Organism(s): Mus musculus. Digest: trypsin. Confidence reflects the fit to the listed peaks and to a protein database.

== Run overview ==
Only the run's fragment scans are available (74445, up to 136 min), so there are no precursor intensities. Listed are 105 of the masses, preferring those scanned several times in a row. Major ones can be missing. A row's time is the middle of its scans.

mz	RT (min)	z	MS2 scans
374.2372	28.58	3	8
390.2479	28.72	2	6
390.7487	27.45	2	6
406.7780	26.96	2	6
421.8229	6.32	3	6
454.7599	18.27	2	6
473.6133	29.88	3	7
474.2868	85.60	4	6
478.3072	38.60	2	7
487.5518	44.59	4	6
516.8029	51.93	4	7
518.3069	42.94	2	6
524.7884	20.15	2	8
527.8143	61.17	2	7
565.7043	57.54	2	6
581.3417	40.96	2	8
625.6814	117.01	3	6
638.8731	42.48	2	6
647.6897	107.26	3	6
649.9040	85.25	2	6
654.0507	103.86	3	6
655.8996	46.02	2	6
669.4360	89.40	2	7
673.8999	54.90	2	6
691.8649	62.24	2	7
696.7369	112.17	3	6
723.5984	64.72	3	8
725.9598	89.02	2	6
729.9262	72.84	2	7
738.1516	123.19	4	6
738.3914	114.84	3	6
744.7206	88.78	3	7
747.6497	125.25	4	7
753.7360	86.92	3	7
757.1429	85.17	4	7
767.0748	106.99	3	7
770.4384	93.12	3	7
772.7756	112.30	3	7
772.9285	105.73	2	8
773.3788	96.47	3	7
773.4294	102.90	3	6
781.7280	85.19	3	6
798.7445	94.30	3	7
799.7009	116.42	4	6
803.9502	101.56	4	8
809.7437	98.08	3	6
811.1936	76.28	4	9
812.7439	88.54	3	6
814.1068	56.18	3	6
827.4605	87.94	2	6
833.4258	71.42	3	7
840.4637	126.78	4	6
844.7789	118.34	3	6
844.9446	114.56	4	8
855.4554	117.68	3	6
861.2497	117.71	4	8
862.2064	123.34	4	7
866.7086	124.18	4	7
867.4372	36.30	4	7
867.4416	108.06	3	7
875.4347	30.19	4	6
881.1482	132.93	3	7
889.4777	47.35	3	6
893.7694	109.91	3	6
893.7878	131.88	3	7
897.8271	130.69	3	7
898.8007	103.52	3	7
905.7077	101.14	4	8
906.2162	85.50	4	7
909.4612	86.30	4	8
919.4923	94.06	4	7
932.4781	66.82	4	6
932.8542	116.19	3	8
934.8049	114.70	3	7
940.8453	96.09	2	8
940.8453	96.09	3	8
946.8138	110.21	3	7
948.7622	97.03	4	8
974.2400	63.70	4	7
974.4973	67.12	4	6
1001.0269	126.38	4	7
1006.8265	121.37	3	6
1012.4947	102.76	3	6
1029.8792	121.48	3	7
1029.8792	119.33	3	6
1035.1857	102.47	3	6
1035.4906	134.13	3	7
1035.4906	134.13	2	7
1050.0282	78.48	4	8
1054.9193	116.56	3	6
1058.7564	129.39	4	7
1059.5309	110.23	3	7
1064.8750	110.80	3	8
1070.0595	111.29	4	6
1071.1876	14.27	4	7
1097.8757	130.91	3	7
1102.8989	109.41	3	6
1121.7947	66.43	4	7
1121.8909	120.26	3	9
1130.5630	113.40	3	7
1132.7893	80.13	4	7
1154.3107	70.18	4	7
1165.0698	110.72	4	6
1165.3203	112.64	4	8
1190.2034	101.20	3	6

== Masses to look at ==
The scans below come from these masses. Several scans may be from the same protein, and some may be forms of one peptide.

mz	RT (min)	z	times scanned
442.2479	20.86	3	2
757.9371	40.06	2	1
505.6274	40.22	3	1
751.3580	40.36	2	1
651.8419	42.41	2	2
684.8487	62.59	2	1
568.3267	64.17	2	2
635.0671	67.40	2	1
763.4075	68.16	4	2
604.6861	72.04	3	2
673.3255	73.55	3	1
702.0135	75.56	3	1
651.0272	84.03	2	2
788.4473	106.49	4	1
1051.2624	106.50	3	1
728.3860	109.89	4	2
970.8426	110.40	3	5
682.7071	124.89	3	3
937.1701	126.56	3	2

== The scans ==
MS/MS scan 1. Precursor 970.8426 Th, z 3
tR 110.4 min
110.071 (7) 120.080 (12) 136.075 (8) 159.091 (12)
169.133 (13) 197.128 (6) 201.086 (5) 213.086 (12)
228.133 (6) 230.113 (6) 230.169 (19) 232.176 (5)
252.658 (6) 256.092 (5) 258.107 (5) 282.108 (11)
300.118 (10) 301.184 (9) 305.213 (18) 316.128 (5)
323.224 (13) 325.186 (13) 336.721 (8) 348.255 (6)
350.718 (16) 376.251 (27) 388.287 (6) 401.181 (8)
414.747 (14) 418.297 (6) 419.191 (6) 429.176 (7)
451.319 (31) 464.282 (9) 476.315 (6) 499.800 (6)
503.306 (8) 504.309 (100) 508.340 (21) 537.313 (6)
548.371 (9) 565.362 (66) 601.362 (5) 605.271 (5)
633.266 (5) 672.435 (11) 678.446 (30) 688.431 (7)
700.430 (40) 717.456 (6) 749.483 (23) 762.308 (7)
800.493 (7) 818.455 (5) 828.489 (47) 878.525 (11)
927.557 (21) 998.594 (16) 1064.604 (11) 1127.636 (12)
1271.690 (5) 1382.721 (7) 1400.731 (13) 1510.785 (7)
Possible peptides:
1. (tmtpro)-AQPVQVAEGSEPDSFWEALGGK(tmtpro): firm
What each peak is: 120.080 (F immonium), 159.091 (W immonium), 169.133 (internal PV-CO), 197.128 (internal PV), 201.086 (internal AE), 213.086 (internal PD), 228.133 (internal VQ), 258.107 (internal AEG), 282.108 (internal PDS-H2O), 300.118 (internal PDS), 305.213 (whole tag), 316.128 (internal WE), 325.186 (internal QPV), 348.255 (a1), 376.251 (b1), 451.319 (y1), 476.315 (a2), 504.309 (b2), 508.340 (y2), 565.362 (y3), 601.362 (b3), 633.266 (internal PDSFW), 672.435 (a4), 678.446 (y4), 700.430 (b4), 749.483 (y5), 762.308 (internal PDSFWE), 800.493 (a5), 828.489 (b5), 878.525 (y6), 927.557 (b6), 998.594 (b7), 1064.604 (y7), 1127.636 (b8), 1271.690 (b10), 1382.721 (b11-H2O), 1400.731 (b11), 1510.785 (y11)

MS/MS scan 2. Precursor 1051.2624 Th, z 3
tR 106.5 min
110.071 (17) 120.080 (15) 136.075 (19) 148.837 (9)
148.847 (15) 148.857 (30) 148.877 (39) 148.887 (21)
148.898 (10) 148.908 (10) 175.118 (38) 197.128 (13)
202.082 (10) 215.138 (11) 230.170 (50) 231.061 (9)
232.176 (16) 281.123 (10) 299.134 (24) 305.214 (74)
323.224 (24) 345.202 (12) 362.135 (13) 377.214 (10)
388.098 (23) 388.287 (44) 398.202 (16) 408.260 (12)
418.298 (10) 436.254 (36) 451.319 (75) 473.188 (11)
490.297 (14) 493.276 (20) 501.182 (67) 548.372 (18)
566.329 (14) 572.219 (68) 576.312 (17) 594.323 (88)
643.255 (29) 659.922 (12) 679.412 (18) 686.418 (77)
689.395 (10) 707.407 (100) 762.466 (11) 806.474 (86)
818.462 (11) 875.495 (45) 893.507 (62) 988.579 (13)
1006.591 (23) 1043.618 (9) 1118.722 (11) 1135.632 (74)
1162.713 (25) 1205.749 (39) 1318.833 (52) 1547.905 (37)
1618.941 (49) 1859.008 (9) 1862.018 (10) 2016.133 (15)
Possible peptides:
1. (tmtpro)-MGTLVSLEPSNVANDISK(tmtpro)PVLTTR at M+1: firm
What each peak is: 175.118 (y1), 197.128 (internal PV), 202.082 (internal SN), 215.138 (internal TL), 281.123 (internal PSN-H2O), 299.134 (internal PSN), 305.214 (whole tag), 377.214 (y3), 398.202 (internal PSNV), 408.260 (a1), 436.254 (b1), 490.297 (y4), 493.276 (b2), 566.329 (a3), 576.312 (b3-H2O), 594.323 (b3), 659.922 (y9++), 679.412 (a4), 686.418 (y6), 689.395 (b4-H2O), 707.407 (b4), 806.474 (b5), 875.495 (b6-H2O), 893.507 (b6), 988.579 (b7-H2O), 1006.591 (b7), 1118.722 (y7), 1135.632 (b8), 1205.749 (y8), 1318.833 (y9), 1547.905 (y11), 1618.941 (y12), 2016.133 (y16)

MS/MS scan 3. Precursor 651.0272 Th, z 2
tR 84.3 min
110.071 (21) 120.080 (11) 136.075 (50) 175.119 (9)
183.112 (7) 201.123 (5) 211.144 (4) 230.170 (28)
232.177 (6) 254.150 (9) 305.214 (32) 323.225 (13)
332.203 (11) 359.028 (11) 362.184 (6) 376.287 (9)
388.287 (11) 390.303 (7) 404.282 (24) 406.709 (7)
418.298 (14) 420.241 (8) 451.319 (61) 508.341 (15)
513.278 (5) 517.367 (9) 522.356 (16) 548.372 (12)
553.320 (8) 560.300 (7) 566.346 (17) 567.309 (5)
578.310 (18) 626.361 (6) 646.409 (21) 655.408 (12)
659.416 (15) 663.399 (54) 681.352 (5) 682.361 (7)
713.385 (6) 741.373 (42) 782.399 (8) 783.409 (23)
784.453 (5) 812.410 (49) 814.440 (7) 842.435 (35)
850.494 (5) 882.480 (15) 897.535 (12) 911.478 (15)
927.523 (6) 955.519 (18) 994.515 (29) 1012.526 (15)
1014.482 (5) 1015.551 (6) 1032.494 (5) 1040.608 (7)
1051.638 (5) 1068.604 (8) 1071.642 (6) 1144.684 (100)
Possible peptides: unknown

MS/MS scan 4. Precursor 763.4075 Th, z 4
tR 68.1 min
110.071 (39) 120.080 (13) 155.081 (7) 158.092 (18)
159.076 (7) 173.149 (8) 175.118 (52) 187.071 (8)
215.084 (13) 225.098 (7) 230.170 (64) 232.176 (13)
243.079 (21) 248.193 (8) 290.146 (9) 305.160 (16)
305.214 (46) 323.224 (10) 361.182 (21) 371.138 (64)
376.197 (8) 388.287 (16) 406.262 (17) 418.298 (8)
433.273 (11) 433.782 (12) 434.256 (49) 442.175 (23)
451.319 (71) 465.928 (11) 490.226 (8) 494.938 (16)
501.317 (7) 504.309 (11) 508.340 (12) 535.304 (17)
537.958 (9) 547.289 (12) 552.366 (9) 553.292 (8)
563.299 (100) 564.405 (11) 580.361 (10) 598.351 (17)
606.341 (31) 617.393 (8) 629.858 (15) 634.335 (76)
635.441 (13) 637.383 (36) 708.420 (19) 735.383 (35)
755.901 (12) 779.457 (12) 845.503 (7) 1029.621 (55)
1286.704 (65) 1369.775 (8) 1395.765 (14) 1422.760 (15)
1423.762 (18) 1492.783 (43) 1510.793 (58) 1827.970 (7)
Possible peptides:
1. (tmtpro)-EK(tmtpro)YPC(cam)HSFIGEESVAAGEK(tmtpro): firm
What each peak is: 110.071 (H immonium), 120.080 (F immonium), 305.214 (whole tag), 406.262 (a1), 433.782 (b2++), 434.256 (b1), 451.319 (y1), 553.292 (b8+++), 580.361 (y2), 637.383 (y3), 708.420 (y4), 755.901 (b7++), 779.457 (y5), 1029.621 (b3), 1286.704 (b5), 1395.765 (a6), 1423.762 (b6), 1492.783 (b7-H2O), 1510.793 (b7), 1827.970 (b10)

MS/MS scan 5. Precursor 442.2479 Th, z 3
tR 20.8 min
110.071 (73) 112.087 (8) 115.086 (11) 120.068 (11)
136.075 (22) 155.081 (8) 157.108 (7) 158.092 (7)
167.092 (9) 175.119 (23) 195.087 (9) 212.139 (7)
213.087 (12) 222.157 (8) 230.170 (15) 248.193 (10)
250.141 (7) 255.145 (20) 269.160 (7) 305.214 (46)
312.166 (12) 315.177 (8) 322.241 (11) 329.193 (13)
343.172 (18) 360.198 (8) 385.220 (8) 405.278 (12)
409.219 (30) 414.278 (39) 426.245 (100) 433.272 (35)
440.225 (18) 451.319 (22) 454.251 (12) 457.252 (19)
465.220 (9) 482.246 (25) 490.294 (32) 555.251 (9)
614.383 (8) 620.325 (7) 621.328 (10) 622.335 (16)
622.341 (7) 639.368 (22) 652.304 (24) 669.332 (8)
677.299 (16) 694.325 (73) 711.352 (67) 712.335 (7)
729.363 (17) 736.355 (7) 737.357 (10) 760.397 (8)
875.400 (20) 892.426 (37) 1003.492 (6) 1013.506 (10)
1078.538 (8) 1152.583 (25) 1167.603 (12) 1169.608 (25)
Possible peptides:
1. RGERPDYK(tmtpro): good
What each peak is: 112.087 (R-NH3 immonium), 136.075 (Y immonium), 250.141 (b4++), 305.214 (whole tag), 315.177 (a3), 343.172 (b3), 440.225 (internal GERP), 451.319 (y1), 482.246 (b4-NH3), 614.383 (y2), 694.325 (b6-NH3), 711.352 (b6)

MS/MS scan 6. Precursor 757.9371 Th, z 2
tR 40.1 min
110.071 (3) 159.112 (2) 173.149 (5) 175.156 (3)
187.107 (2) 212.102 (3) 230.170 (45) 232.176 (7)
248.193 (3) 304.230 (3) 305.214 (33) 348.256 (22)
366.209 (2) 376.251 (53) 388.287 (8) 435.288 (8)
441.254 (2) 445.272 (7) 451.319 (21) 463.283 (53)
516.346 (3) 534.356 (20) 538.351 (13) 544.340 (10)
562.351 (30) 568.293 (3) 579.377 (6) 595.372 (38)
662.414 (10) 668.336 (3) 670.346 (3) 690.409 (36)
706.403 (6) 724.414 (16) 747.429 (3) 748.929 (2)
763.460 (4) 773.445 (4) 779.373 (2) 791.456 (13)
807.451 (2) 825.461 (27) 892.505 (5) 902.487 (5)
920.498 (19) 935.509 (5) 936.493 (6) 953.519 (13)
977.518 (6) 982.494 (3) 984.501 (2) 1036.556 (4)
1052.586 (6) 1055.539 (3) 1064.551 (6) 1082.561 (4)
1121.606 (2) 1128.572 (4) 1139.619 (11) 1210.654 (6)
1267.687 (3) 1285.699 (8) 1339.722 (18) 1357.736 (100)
Possible peptides:
1. (tmtpro)-ASVQTEGSK(tmtpro): firm
What each peak is: 159.112 (internal SV-CO), 187.107 (internal SV), 305.214 (whole tag), 348.256 (a1), 376.251 (b1), 435.288 (a2), 445.272 (b2-H2O), 451.319 (y1), 463.283 (b2), 534.356 (a3), 538.351 (y2), 544.340 (b3-H2O), 562.351 (b3), 595.372 (y3), 662.414 (a4), 690.409 (b4), 706.403 (y4-H2O), 724.414 (y4), 748.929 (precursor-H2O++), 763.460 (a5), 773.445 (b5-H2O), 791.456 (b5), 807.451 (y5-H2O), 825.461 (y5), 892.505 (a6), 902.487 (b6-H2O), 920.498 (b6), 935.509 (y6-H2O), 936.493 (y6-NH3), 953.519 (y6), 977.518 (b7), 1036.556 (a8), 1052.586 (y7), 1064.551 (b8), 1121.606 (y8-H2O), 1139.619 (y8)

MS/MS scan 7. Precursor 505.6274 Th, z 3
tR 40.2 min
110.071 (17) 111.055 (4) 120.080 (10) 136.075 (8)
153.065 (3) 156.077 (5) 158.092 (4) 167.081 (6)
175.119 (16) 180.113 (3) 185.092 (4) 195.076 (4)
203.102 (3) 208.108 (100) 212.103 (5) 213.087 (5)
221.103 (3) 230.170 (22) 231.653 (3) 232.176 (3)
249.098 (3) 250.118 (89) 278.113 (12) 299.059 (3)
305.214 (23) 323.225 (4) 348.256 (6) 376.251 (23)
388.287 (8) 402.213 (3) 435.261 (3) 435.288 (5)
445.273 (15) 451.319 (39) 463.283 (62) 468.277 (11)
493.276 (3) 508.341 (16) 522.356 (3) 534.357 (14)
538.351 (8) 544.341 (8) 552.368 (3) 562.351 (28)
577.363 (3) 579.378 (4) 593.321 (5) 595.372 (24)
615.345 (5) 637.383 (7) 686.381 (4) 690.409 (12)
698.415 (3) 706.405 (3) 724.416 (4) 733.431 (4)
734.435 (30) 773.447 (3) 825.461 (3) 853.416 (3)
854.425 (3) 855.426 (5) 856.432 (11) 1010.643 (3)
Same neutral mass as scan 6, in a different charge state and at about the same time. Shared peaks include that scan's b2, b3, b4, y1, y2, y3, y4 and y5.
Possible peptides:
1. (tmtpro)-ASVQTEGSK(tmtpro): firm
What each peak is: 305.214 (whole tag), 348.256 (a1), 376.251 (b1), 435.288 (a2), 445.273 (b2-H2O), 451.319 (y1), 463.283 (b2), 534.357 (a3), 538.351 (y2), 544.341 (b3-H2O), 562.351 (b3), 577.363 (y3-H2O), 595.372 (y3), 690.409 (b4), 706.405 (y4-H2O), 724.416 (y4), 773.447 (b5-H2O), 825.461 (y5)

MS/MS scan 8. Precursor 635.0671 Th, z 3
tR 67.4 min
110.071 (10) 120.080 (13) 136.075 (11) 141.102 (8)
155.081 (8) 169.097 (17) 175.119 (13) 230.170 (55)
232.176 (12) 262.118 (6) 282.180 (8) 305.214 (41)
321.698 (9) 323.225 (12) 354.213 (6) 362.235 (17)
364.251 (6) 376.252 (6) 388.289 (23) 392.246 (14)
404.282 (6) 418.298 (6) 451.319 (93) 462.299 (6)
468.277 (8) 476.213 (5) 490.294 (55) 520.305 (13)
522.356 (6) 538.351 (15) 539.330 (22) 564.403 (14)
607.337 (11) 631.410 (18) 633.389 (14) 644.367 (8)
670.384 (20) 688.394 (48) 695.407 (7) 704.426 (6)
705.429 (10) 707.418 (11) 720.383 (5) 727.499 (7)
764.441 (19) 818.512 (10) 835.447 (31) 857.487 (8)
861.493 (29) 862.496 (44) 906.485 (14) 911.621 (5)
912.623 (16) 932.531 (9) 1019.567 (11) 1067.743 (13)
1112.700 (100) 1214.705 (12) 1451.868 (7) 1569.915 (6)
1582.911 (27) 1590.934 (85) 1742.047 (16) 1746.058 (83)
Possible peptides:
1. (tmtpro)-SSQLDALK(tmtpro)K(tmtpro) at M+1: good
What each peak is: 305.214 (whole tag), 364.251 (a1), 392.246 (b1), 451.319 (y1), 607.337 (b3), 835.447 (b5), 906.485 (b6), 1019.567 (b7), 1067.743 (y4), 1451.868 (b8)

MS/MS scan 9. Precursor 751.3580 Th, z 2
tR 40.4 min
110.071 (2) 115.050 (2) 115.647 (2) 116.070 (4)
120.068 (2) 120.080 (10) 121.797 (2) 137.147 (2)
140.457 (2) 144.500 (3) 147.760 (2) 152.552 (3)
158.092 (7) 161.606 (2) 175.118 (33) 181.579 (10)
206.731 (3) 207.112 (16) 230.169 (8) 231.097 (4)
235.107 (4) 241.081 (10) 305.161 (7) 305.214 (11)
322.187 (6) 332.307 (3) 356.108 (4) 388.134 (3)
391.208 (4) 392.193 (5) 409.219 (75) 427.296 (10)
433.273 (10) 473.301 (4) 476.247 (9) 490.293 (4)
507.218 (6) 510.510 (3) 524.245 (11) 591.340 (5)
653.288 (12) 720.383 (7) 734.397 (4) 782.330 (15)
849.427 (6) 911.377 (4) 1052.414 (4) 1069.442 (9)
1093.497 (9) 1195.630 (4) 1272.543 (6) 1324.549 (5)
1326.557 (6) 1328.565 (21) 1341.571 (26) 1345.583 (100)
Possible peptides:
1. (tmtpro)-QGTEEEDSFR: firm
What each peak is: 120.080 (F immonium), 158.092 (y1-NH3), 175.118 (y1), 207.112 (internal SF-CO), 231.097 (internal TE), 235.107 (internal SF), 305.161 (y2-NH3), 305.214 (whole tag), 322.187 (y2), 388.134 (internal EEE), 391.208 (y3-H2O), 392.193 (y3-NH3), 409.219 (y3), 433.273 (b1), 490.293 (b2), 507.218 (y4-NH3), 524.245 (y4), 591.340 (b3), 653.288 (y5), 720.383 (b4), 782.330 (y6), 849.427 (b5), 911.377 (y7), 1052.414 (y9-NH3), 1069.442 (y9), 1093.497 (b7)

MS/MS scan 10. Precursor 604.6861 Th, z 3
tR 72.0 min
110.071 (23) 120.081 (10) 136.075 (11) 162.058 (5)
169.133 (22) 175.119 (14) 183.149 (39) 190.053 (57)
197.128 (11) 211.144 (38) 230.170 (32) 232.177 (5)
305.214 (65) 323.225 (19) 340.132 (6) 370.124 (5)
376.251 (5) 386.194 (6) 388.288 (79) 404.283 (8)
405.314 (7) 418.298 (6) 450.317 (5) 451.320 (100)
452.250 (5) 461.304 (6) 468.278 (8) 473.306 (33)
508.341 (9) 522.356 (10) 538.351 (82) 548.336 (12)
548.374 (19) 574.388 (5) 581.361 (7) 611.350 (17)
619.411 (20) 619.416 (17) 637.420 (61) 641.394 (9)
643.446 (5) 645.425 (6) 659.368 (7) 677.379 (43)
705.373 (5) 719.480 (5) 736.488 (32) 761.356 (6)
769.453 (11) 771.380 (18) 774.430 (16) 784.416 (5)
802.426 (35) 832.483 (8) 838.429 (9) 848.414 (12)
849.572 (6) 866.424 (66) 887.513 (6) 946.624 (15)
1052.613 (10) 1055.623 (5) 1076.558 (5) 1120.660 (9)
Possible peptides:
1. (ac)-M(ox)EDK(tmtpro)PLVVSK(tmtpro): firm
What each peak is: 162.058 (a1), 190.053 (b1), 305.214 (whole tag), 370.124 (b3-CH4SO), 451.320 (y1), 538.351 (y2), 619.411 (y3-H2O), 637.420 (y3), 643.446 (internal K(tmtpro)PL), 659.368 (internal EDK(tmtpro)-H2O), 677.379 (internal EDK(tmtpro)), 736.488 (y4), 774.430 (internal EDK(tmtpro)P), 802.426 (b4-CH4SO), 838.429 (a4), 848.414 (b4-H2O), 849.572 (y5), 866.424 (b4), 946.624 (y6), 1076.558 (b6)

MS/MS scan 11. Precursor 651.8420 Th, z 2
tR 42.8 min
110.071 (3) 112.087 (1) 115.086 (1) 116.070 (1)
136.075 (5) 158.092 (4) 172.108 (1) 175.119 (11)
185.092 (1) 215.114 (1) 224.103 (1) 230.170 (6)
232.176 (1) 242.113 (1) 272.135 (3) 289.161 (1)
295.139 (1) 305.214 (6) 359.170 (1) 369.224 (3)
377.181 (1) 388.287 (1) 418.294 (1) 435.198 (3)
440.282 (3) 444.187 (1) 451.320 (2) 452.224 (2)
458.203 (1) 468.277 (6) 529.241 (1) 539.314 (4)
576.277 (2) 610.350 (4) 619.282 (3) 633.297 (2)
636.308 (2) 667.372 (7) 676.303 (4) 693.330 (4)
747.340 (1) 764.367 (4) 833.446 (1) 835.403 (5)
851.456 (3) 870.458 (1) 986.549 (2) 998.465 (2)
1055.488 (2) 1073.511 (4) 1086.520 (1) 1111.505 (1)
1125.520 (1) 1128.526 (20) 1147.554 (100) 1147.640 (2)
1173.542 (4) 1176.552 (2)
Possible peptides:
1. (tmtpro)-YAAGPSYGGR: firm
What each peak is: 112.087 (R-NH3 immonium), 136.075 (Y immonium), 158.092 (y1-NH3), 175.119 (y1), 215.114 (y2-NH3), 224.103 (internal GPS-H2O), 242.113 (internal GPS), 272.135 (y3-NH3), 289.161 (y3), 305.214 (whole tag), 435.198 (y4-NH3), 440.282 (a1), 452.224 (y4), 468.277 (b1), 539.314 (b2), 610.350 (b3), 619.282 (y6-NH3), 636.308 (y6), 667.372 (b4), 676.303 (y7-NH3), 693.330 (y7), 747.340 (y8-NH3), 764.367 (y8), 833.446 (b6-H2O), 835.403 (y9), 851.456 (b6)

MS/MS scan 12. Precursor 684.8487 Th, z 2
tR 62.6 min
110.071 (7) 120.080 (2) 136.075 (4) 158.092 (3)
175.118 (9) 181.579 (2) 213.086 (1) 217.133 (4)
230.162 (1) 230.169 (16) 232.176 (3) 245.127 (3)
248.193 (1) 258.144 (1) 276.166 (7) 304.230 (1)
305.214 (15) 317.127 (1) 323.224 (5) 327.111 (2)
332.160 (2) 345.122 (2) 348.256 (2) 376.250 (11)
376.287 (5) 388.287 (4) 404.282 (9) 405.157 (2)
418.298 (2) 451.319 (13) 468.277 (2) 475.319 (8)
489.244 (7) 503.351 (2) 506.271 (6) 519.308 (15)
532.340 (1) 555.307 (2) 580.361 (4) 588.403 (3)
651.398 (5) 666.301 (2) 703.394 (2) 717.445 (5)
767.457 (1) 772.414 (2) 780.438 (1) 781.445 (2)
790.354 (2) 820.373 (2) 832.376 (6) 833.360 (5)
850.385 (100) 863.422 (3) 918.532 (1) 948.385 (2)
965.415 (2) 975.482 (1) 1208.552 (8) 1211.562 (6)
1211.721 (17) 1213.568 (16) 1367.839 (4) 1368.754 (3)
Possible peptides:
1. (tmtpro)-VDPSC(cam)PFSR: firm
What each peak is: 120.080 (F immonium), 158.092 (y1-NH3), 175.118 (y1), 213.086 (internal DP), 245.127 (y2-NH3), 305.214 (whole tag), 327.111 (internal PSC(cam)-H2O), 332.160 (internal PFS), 345.122 (internal PSC(cam)), 376.287 (a1), 404.282 (b1), 405.157 (internal C(cam)PF), 489.244 (y4-NH3), 506.271 (y4), 519.308 (b2), 666.301 (y5), 703.394 (b4), 832.376 (y7-H2O), 833.360 (y7-NH3), 850.385 (y7), 863.422 (b5), 948.385 (y8-NH3), 965.415 (y8)
Looks chimeric with: (tmtpro)-AVIEAEK(tmtpro) [z=2] - 451.319 (y1), 475.319 (b2), 580.361 (y2), 588.403 (b3), 651.398 (y3), 717.445 (b4), 780.438 (y4)

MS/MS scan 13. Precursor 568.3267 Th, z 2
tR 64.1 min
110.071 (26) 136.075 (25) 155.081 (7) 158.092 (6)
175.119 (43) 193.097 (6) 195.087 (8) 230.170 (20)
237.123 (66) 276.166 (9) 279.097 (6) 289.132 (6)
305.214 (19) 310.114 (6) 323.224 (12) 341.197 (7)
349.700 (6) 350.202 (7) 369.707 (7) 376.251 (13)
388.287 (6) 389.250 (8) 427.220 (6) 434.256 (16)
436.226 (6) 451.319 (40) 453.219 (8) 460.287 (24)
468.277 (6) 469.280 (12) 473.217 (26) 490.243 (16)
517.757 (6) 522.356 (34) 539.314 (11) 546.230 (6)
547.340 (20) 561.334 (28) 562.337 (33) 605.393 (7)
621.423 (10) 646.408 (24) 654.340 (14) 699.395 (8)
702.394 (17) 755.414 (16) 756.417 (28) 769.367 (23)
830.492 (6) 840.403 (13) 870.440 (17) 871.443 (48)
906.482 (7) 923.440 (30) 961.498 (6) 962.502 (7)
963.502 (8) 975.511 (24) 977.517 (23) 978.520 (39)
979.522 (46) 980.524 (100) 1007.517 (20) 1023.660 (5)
Possible peptides:
1. (tmtpro)-EIVPSMR: good
What each peak is: 158.092 (y1-NH3), 175.119 (y1), 289.132 (y2-NH3), 305.214 (whole tag), 434.256 (b1), 473.217 (y4-NH3), 490.243 (y4), 547.340 (b2), 646.408 (b3), 702.394 (y6), 830.492 (b5)

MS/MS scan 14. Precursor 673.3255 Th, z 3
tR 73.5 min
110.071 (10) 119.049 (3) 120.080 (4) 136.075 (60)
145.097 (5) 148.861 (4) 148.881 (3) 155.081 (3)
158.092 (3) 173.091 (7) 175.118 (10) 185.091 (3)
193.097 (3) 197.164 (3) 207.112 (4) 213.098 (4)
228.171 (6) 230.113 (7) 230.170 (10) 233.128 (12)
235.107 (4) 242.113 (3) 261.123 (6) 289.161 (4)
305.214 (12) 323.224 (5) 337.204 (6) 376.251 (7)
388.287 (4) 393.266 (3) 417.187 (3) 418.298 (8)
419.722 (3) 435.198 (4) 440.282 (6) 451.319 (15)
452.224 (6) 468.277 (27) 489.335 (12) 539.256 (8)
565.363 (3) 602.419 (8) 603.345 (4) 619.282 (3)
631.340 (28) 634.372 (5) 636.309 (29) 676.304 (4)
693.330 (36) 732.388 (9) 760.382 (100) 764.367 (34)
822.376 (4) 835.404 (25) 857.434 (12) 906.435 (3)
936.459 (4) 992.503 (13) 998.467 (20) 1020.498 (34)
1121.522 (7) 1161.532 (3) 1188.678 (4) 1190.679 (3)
Compared with scan 11, this peptide measures about 715.29 Da heavier. Shared peaks include scan 11's b1, y1, y3, y4, y6, y7, y8 and y9.
Possible peptides:
1. (tmtpro)-YYEPYYAAGPSYGGR: firm
What each peak is: 136.075 (Y immonium), 155.081 (internal GP), 158.092 (y1-NH3), 175.118 (y1), 185.091 (internal PS), 207.112 (internal YA-CO), 233.128 (internal PY-CO), 235.107 (internal YA), 242.113 (internal GPS), 261.123 (internal PY), 289.161 (y3), 305.214 (whole tag), 435.198 (y4-NH3), 440.282 (a1), 452.224 (y4), 468.277 (b1), 539.256 (y5), 603.345 (a2), 619.282 (y6-NH3), 631.340 (b2), 636.309 (y6), 676.304 (y7-NH3), 693.330 (y7), 732.388 (a3), 760.382 (b3), 764.367 (y8), 835.404 (y9), 857.434 (b4), 992.503 (a5), 998.467 (y10), 1020.498 (b5), 1161.532 (y11)

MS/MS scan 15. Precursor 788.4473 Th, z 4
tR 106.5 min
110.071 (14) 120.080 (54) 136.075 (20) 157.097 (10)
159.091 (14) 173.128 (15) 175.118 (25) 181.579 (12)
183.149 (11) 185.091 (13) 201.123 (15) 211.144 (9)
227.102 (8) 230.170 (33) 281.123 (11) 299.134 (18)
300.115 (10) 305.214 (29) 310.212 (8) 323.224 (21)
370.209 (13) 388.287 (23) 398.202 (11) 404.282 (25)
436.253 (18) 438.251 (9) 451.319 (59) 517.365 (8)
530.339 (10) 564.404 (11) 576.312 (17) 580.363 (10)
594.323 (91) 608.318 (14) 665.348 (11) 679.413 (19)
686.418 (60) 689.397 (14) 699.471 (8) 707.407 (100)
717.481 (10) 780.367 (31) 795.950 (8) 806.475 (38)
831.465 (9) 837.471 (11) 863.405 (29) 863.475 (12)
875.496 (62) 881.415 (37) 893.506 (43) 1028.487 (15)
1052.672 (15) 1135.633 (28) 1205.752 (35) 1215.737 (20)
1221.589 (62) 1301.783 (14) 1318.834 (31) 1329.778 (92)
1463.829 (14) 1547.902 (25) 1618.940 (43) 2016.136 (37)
Possible peptides:
1. (tmtpro)-MGTLVSLEPSNVANDISK(tmtpro)PVLTTR: firm
What each peak is: 157.097 (internal PS-CO), 173.128 (internal SL-CO), 175.118 (y1), 185.091 (internal PS), 201.123 (internal SL), 227.102 (internal EP), 281.123 (internal PSN-H2O), 299.134 (internal PSN), 305.214 (whole tag), 310.212 (internal PVL), 398.202 (internal PSNV), 436.253 (b1), 576.312 (b3-H2O), 594.323 (b3), 679.413 (a4), 686.418 (y6), 689.397 (b4-H2O), 707.407 (b4), 806.475 (b5), 875.496 (b6-H2O), 893.506 (b6), 1135.633 (b8), 1205.752 (y8), 1318.834 (y9), 1547.902 (y11), 1618.940 (y12), 2016.136 (y16)

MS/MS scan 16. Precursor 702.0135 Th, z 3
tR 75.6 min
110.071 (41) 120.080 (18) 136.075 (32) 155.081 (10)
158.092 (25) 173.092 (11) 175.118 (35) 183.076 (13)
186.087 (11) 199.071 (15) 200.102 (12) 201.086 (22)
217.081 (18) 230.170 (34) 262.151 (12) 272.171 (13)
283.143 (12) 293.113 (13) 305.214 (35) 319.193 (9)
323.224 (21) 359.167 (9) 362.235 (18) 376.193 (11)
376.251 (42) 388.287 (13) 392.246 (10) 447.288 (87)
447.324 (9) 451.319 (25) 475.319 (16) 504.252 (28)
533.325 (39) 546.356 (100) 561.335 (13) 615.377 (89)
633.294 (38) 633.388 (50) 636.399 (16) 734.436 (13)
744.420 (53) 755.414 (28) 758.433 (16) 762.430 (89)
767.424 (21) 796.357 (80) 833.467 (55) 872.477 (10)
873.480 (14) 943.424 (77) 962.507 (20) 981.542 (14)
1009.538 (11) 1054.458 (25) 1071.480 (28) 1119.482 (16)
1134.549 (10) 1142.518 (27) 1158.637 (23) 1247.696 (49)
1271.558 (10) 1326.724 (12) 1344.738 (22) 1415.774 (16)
Possible peptides:
1. (tmtpro)-AAVSEAEAQFYEQNSR: firm
What each peak is: 120.080 (F immonium), 136.075 (Y immonium), 158.092 (y1-NH3), 173.092 (internal EA-CO), 175.118 (y1), 183.076 (internal EA-H2O), 199.071 (internal SE-H2O), 200.102 (internal AQ), 201.086 (internal EA), 217.081 (internal SE), 262.151 (y2), 293.113 (internal YE), 305.214 (whole tag), 359.167 (y3-NH3), 376.193 (y3), 376.251 (b1), 447.288 (b2), 504.252 (y4), 546.356 (b3), 615.377 (b4-H2O), 633.294 (y5), 633.388 (b4), 734.436 (a5), 744.420 (b5-H2O), 762.430 (b5), 796.357 (y6), 833.467 (b6), 943.424 (y7), 962.507 (b7), 1054.458 (y8-NH3), 1071.480 (y8), 1142.518 (y9), 1271.558 (y10)

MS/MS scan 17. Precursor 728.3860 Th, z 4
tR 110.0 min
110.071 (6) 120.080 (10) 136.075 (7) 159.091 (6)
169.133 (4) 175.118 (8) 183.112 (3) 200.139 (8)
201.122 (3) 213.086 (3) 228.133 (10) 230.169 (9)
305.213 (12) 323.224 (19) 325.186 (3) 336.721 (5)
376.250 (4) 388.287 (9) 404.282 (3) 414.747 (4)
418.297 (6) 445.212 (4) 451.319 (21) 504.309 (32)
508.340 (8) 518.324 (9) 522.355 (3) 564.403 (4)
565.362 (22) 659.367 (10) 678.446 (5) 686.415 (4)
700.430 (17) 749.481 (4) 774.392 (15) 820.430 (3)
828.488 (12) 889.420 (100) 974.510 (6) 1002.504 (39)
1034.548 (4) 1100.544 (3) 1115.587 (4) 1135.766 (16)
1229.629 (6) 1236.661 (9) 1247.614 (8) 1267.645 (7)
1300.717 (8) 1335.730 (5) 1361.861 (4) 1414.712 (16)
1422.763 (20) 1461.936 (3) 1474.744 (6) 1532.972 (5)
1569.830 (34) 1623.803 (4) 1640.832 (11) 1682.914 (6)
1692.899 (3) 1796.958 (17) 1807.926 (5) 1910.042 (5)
The same neutral mass as scan 1, in a different charge state and at about the same time. Recurring here: scan 1's b2, b4, b5, y1, y2, y3, y4 and y5.
Possible peptides:
1. (tmtpro)-AQPVQVAEGSEPDSFWEALGGK(tmtpro): good
What each peak is: 120.080 (F immonium), 159.091 (W immonium), 228.133 (internal LGG), 305.213 (whole tag), 325.186 (internal QPV), 376.250 (b1), 451.319 (y1), 504.309 (b2), 508.340 (y2), 565.362 (y3), 678.446 (y4), 700.430 (b4), 749.481 (y5), 828.488 (b5)

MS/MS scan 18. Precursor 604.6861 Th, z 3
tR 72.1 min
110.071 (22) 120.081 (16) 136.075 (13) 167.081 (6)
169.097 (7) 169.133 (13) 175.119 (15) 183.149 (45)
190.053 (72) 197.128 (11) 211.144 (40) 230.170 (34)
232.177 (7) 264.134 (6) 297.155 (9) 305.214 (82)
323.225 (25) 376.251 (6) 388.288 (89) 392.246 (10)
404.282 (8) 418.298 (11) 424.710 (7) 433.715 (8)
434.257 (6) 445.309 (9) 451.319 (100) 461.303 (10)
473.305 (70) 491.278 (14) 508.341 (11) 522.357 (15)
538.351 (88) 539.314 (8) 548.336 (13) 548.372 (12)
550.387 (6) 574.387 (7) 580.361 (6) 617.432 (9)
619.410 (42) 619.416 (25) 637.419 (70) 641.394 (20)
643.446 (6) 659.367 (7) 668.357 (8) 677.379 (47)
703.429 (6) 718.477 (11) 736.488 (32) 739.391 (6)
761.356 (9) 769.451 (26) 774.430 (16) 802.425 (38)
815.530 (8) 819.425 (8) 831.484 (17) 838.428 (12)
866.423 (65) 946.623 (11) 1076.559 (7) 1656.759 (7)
The same precursor as scan 10 and at about the same time. The peaks in common include scan 10's b1, b4, b6, y1, y2, y3, y4 and y6.
Possible peptides:
1. (ac)-M(ox)EDK(tmtpro)PLVVSK(tmtpro): firm
What each peak is: 190.053 (b1), 305.214 (whole tag), 424.710 (b4-H2O++), 433.715 (b4++), 451.319 (y1), 538.351 (y2), 619.410 (y3-H2O), 637.419 (y3), 643.446 (internal K(tmtpro)PL), 659.367 (internal EDK(tmtpro)-H2O), 677.379 (internal EDK(tmtpro)), 718.477 (y4-H2O), 736.488 (y4), 774.430 (internal EDK(tmtpro)P), 802.425 (b4-CH4SO), 838.428 (a4), 866.423 (b4), 946.623 (y6), 1076.559 (b6)

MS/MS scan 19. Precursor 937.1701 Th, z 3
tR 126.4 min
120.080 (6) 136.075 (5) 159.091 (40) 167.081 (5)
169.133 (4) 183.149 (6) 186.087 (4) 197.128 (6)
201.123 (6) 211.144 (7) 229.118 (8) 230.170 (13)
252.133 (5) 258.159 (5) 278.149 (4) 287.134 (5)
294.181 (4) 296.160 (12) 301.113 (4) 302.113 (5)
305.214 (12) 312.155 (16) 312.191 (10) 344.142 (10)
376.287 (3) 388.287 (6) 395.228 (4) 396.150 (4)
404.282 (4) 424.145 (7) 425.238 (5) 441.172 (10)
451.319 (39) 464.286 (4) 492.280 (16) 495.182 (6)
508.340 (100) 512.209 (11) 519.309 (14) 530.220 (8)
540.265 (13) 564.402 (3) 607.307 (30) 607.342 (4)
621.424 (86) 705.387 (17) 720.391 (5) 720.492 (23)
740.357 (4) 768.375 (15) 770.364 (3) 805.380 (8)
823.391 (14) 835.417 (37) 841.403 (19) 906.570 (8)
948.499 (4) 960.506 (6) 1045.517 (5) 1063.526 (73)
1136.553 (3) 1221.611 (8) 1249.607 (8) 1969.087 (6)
Possible peptides:
1. TGQGDAPLTPPTPVDLDLDWVLGK(tmtpro): good
What each peak is: 159.091 (W immonium), 169.133 (internal PV-CO), 183.149 (internal PL-CO), 186.087 (internal GQ), 197.128 (internal PV), 201.123 (internal DL-CO), 211.144 (internal PL), 229.118 (internal DL), 278.149 (internal TPP-H2O), 287.134 (b3), 294.181 (internal PLT-H2O), 296.160 (internal TPP), 301.113 (internal QGD), 302.113 (internal DW), 305.214 (whole tag), 312.155 (internal PVD), 312.191 (internal PLT), 344.142 (internal DLD), 395.228 (internal PTPV), 425.238 (internal PVDL), 441.172 (b5-H2O), 451.319 (y1), 492.280 (internal PPTPV), 508.340 (y2), 512.209 (b6-H2O), 530.220 (b6), 540.265 (internal PVDLD), 607.307 (internal PPTPVD), 607.342 (internal PLTPPT), 621.424 (y3), 720.492 (y4), 740.357 (b8), 823.391 (b9-H2O), 841.403 (b9), 906.570 (y5), 1136.553 (b12), 1969.087 (y15)

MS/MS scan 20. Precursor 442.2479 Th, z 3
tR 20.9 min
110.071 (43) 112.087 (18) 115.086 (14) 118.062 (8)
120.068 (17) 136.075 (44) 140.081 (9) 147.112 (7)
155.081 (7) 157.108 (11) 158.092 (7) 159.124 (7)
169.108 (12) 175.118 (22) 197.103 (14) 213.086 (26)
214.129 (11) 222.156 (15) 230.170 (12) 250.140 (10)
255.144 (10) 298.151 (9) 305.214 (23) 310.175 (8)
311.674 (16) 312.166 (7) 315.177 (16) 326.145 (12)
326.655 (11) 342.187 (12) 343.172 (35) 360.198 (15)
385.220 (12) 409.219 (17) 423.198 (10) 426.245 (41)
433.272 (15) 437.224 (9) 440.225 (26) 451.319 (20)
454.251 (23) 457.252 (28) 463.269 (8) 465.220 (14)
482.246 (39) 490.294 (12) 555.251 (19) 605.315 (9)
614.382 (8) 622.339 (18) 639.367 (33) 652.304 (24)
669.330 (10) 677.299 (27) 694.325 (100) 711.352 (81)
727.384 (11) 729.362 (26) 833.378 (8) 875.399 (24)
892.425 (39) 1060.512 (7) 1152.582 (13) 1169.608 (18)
The same precursor as scan 5 and at about the same time. Shared peaks include that scan's b3, b4++, b6, y1 and y2.
Possible peptides:
1. RGERPDYK(tmtpro): firm
What each peak is: 112.087 (R-NH3 immonium), 136.075 (Y immonium), 197.103 (b2-NH3), 214.129 (b2), 250.140 (b4++), 305.214 (whole tag), 315.177 (a3), 326.145 (b3-NH3), 343.172 (b3), 440.225 (internal GERP), 451.319 (y1), 482.246 (b4-NH3), 614.382 (y2), 694.325 (b6-NH3), 711.352 (b6)

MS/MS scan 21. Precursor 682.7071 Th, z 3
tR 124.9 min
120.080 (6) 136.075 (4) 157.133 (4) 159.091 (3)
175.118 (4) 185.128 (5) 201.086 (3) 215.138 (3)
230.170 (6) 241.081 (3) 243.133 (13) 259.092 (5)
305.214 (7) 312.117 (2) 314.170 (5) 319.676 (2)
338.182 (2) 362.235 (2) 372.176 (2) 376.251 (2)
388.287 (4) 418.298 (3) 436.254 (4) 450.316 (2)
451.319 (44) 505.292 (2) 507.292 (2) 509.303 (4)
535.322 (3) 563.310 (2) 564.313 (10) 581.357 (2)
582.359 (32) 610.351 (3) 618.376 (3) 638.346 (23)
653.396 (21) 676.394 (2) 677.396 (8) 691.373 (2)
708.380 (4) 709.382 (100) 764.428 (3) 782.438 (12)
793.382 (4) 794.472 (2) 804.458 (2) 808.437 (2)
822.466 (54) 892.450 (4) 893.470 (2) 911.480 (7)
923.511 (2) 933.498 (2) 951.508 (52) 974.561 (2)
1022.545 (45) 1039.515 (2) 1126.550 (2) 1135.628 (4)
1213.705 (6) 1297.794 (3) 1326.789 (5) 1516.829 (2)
Possible peptides:
1. (tmtpro)-GFEALEALEEAMK(tmtpro): firm
What each peak is: 120.080 (F immonium), 157.133 (internal AL-CO), 185.128 (internal AL), 201.086 (internal EA), 215.138 (internal LE-CO), 241.081 (internal EE-H2O), 243.133 (internal LE), 259.092 (internal EE), 305.214 (whole tag), 314.170 (internal EAL), 362.235 (b1), 372.176 (internal LEE), 451.319 (y1), 509.303 (b2), 582.359 (y2), 610.351 (a3), 638.346 (b3), 653.396 (y3), 691.373 (b4-H2O), 709.382 (b4), 764.428 (y4-H2O), 782.438 (y4), 794.472 (a5), 804.458 (b5-H2O), 822.466 (b5), 893.470 (y5-H2O), 911.480 (y5), 923.511 (a6), 933.498 (b6-H2O), 951.508 (b6), 1022.545 (b7), 1135.628 (b8)

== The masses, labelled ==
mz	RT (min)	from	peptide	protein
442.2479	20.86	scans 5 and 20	RGERPDYK(tmtpro)	Srrm2
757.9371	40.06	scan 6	(tmtpro)-ASVQTEGSK(tmtpro)	Parp3
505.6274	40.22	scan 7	(tmtpro)-ASVQTEGSK(tmtpro)	Parp3
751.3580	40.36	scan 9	(tmtpro)-QGTEEEDSFR	Parp3
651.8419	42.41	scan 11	(tmtpro)-YAAGPSYGGR	Lpp
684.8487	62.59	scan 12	(tmtpro)-VDPSC(cam)PFSR	Parp3
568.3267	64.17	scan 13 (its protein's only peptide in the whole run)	(tmtpro)-EIVPSMR	Ccnd1 (rests on one peptide)
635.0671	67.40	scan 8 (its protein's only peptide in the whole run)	(tmtpro)-SSQLDALK(tmtpro)K(tmtpro) at M+1	Ermp1 (rests on one peptide)
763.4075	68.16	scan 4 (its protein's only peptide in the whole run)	(tmtpro)-EK(tmtpro)YPC(cam)HSFIGEESVAAGEK(tmtpro)	Impa1 (rests on one peptide)
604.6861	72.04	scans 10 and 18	(ac)-M(ox)EDK(tmtpro)PLVVSK(tmtpro)	Psmg3
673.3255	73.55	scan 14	(tmtpro)-YYEPYYAAGPSYGGR	Lpp
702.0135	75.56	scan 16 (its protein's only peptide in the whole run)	(tmtpro)-AAVSEAEAQFYEQNSR	Naglu (rests on one peptide)
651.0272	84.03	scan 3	unassigned	-
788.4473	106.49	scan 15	(tmtpro)-MGTLVSLEPSNVANDISK(tmtpro)PVLTTR	Psmg3
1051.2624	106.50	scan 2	(tmtpro)-MGTLVSLEPSNVANDISK(tmtpro)PVLTTR at M+1	Psmg3
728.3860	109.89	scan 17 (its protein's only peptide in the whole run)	(tmtpro)-AQPVQVAEGSEPDSFWEALGGK(tmtpro)	GSN of Bos taurus, a contaminant (rests on one peptide)
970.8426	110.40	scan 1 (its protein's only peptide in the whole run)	(tmtpro)-AQPVQVAEGSEPDSFWEALGGK(tmtpro)	GSN of Bos taurus, a contaminant (rests on one peptide)
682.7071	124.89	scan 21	(tmtpro)-GFEALEALEEAMK(tmtpro)	Parp3
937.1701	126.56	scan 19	TGQGDAPLTPPTPVDLDLDWVLGK(tmtpro)	Pfas

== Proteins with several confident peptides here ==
- Scans 2, 10, 15 and 18: 2 peptides of Proteasome assembly chaperone 3 (Psmg3, Q9CZH3). These scans cover residues 1-10 and 42-65 of its 122 residues.
- Scans 6, 7, 9, 12 and 21: 4 peptides of Protein mono-ADP-ribosyltransferase PARP3 (Parp3, Q3ULW8). These scans cover residues 7-15, 19-28, 46-54 and 228-240 of its 533 residues.
- Scans 11 and 14: 2 peptides of Lipoma-preferred partner homolog (Lpp, Q8BFW7). These scans cover residues 297-311 of its 613 residues.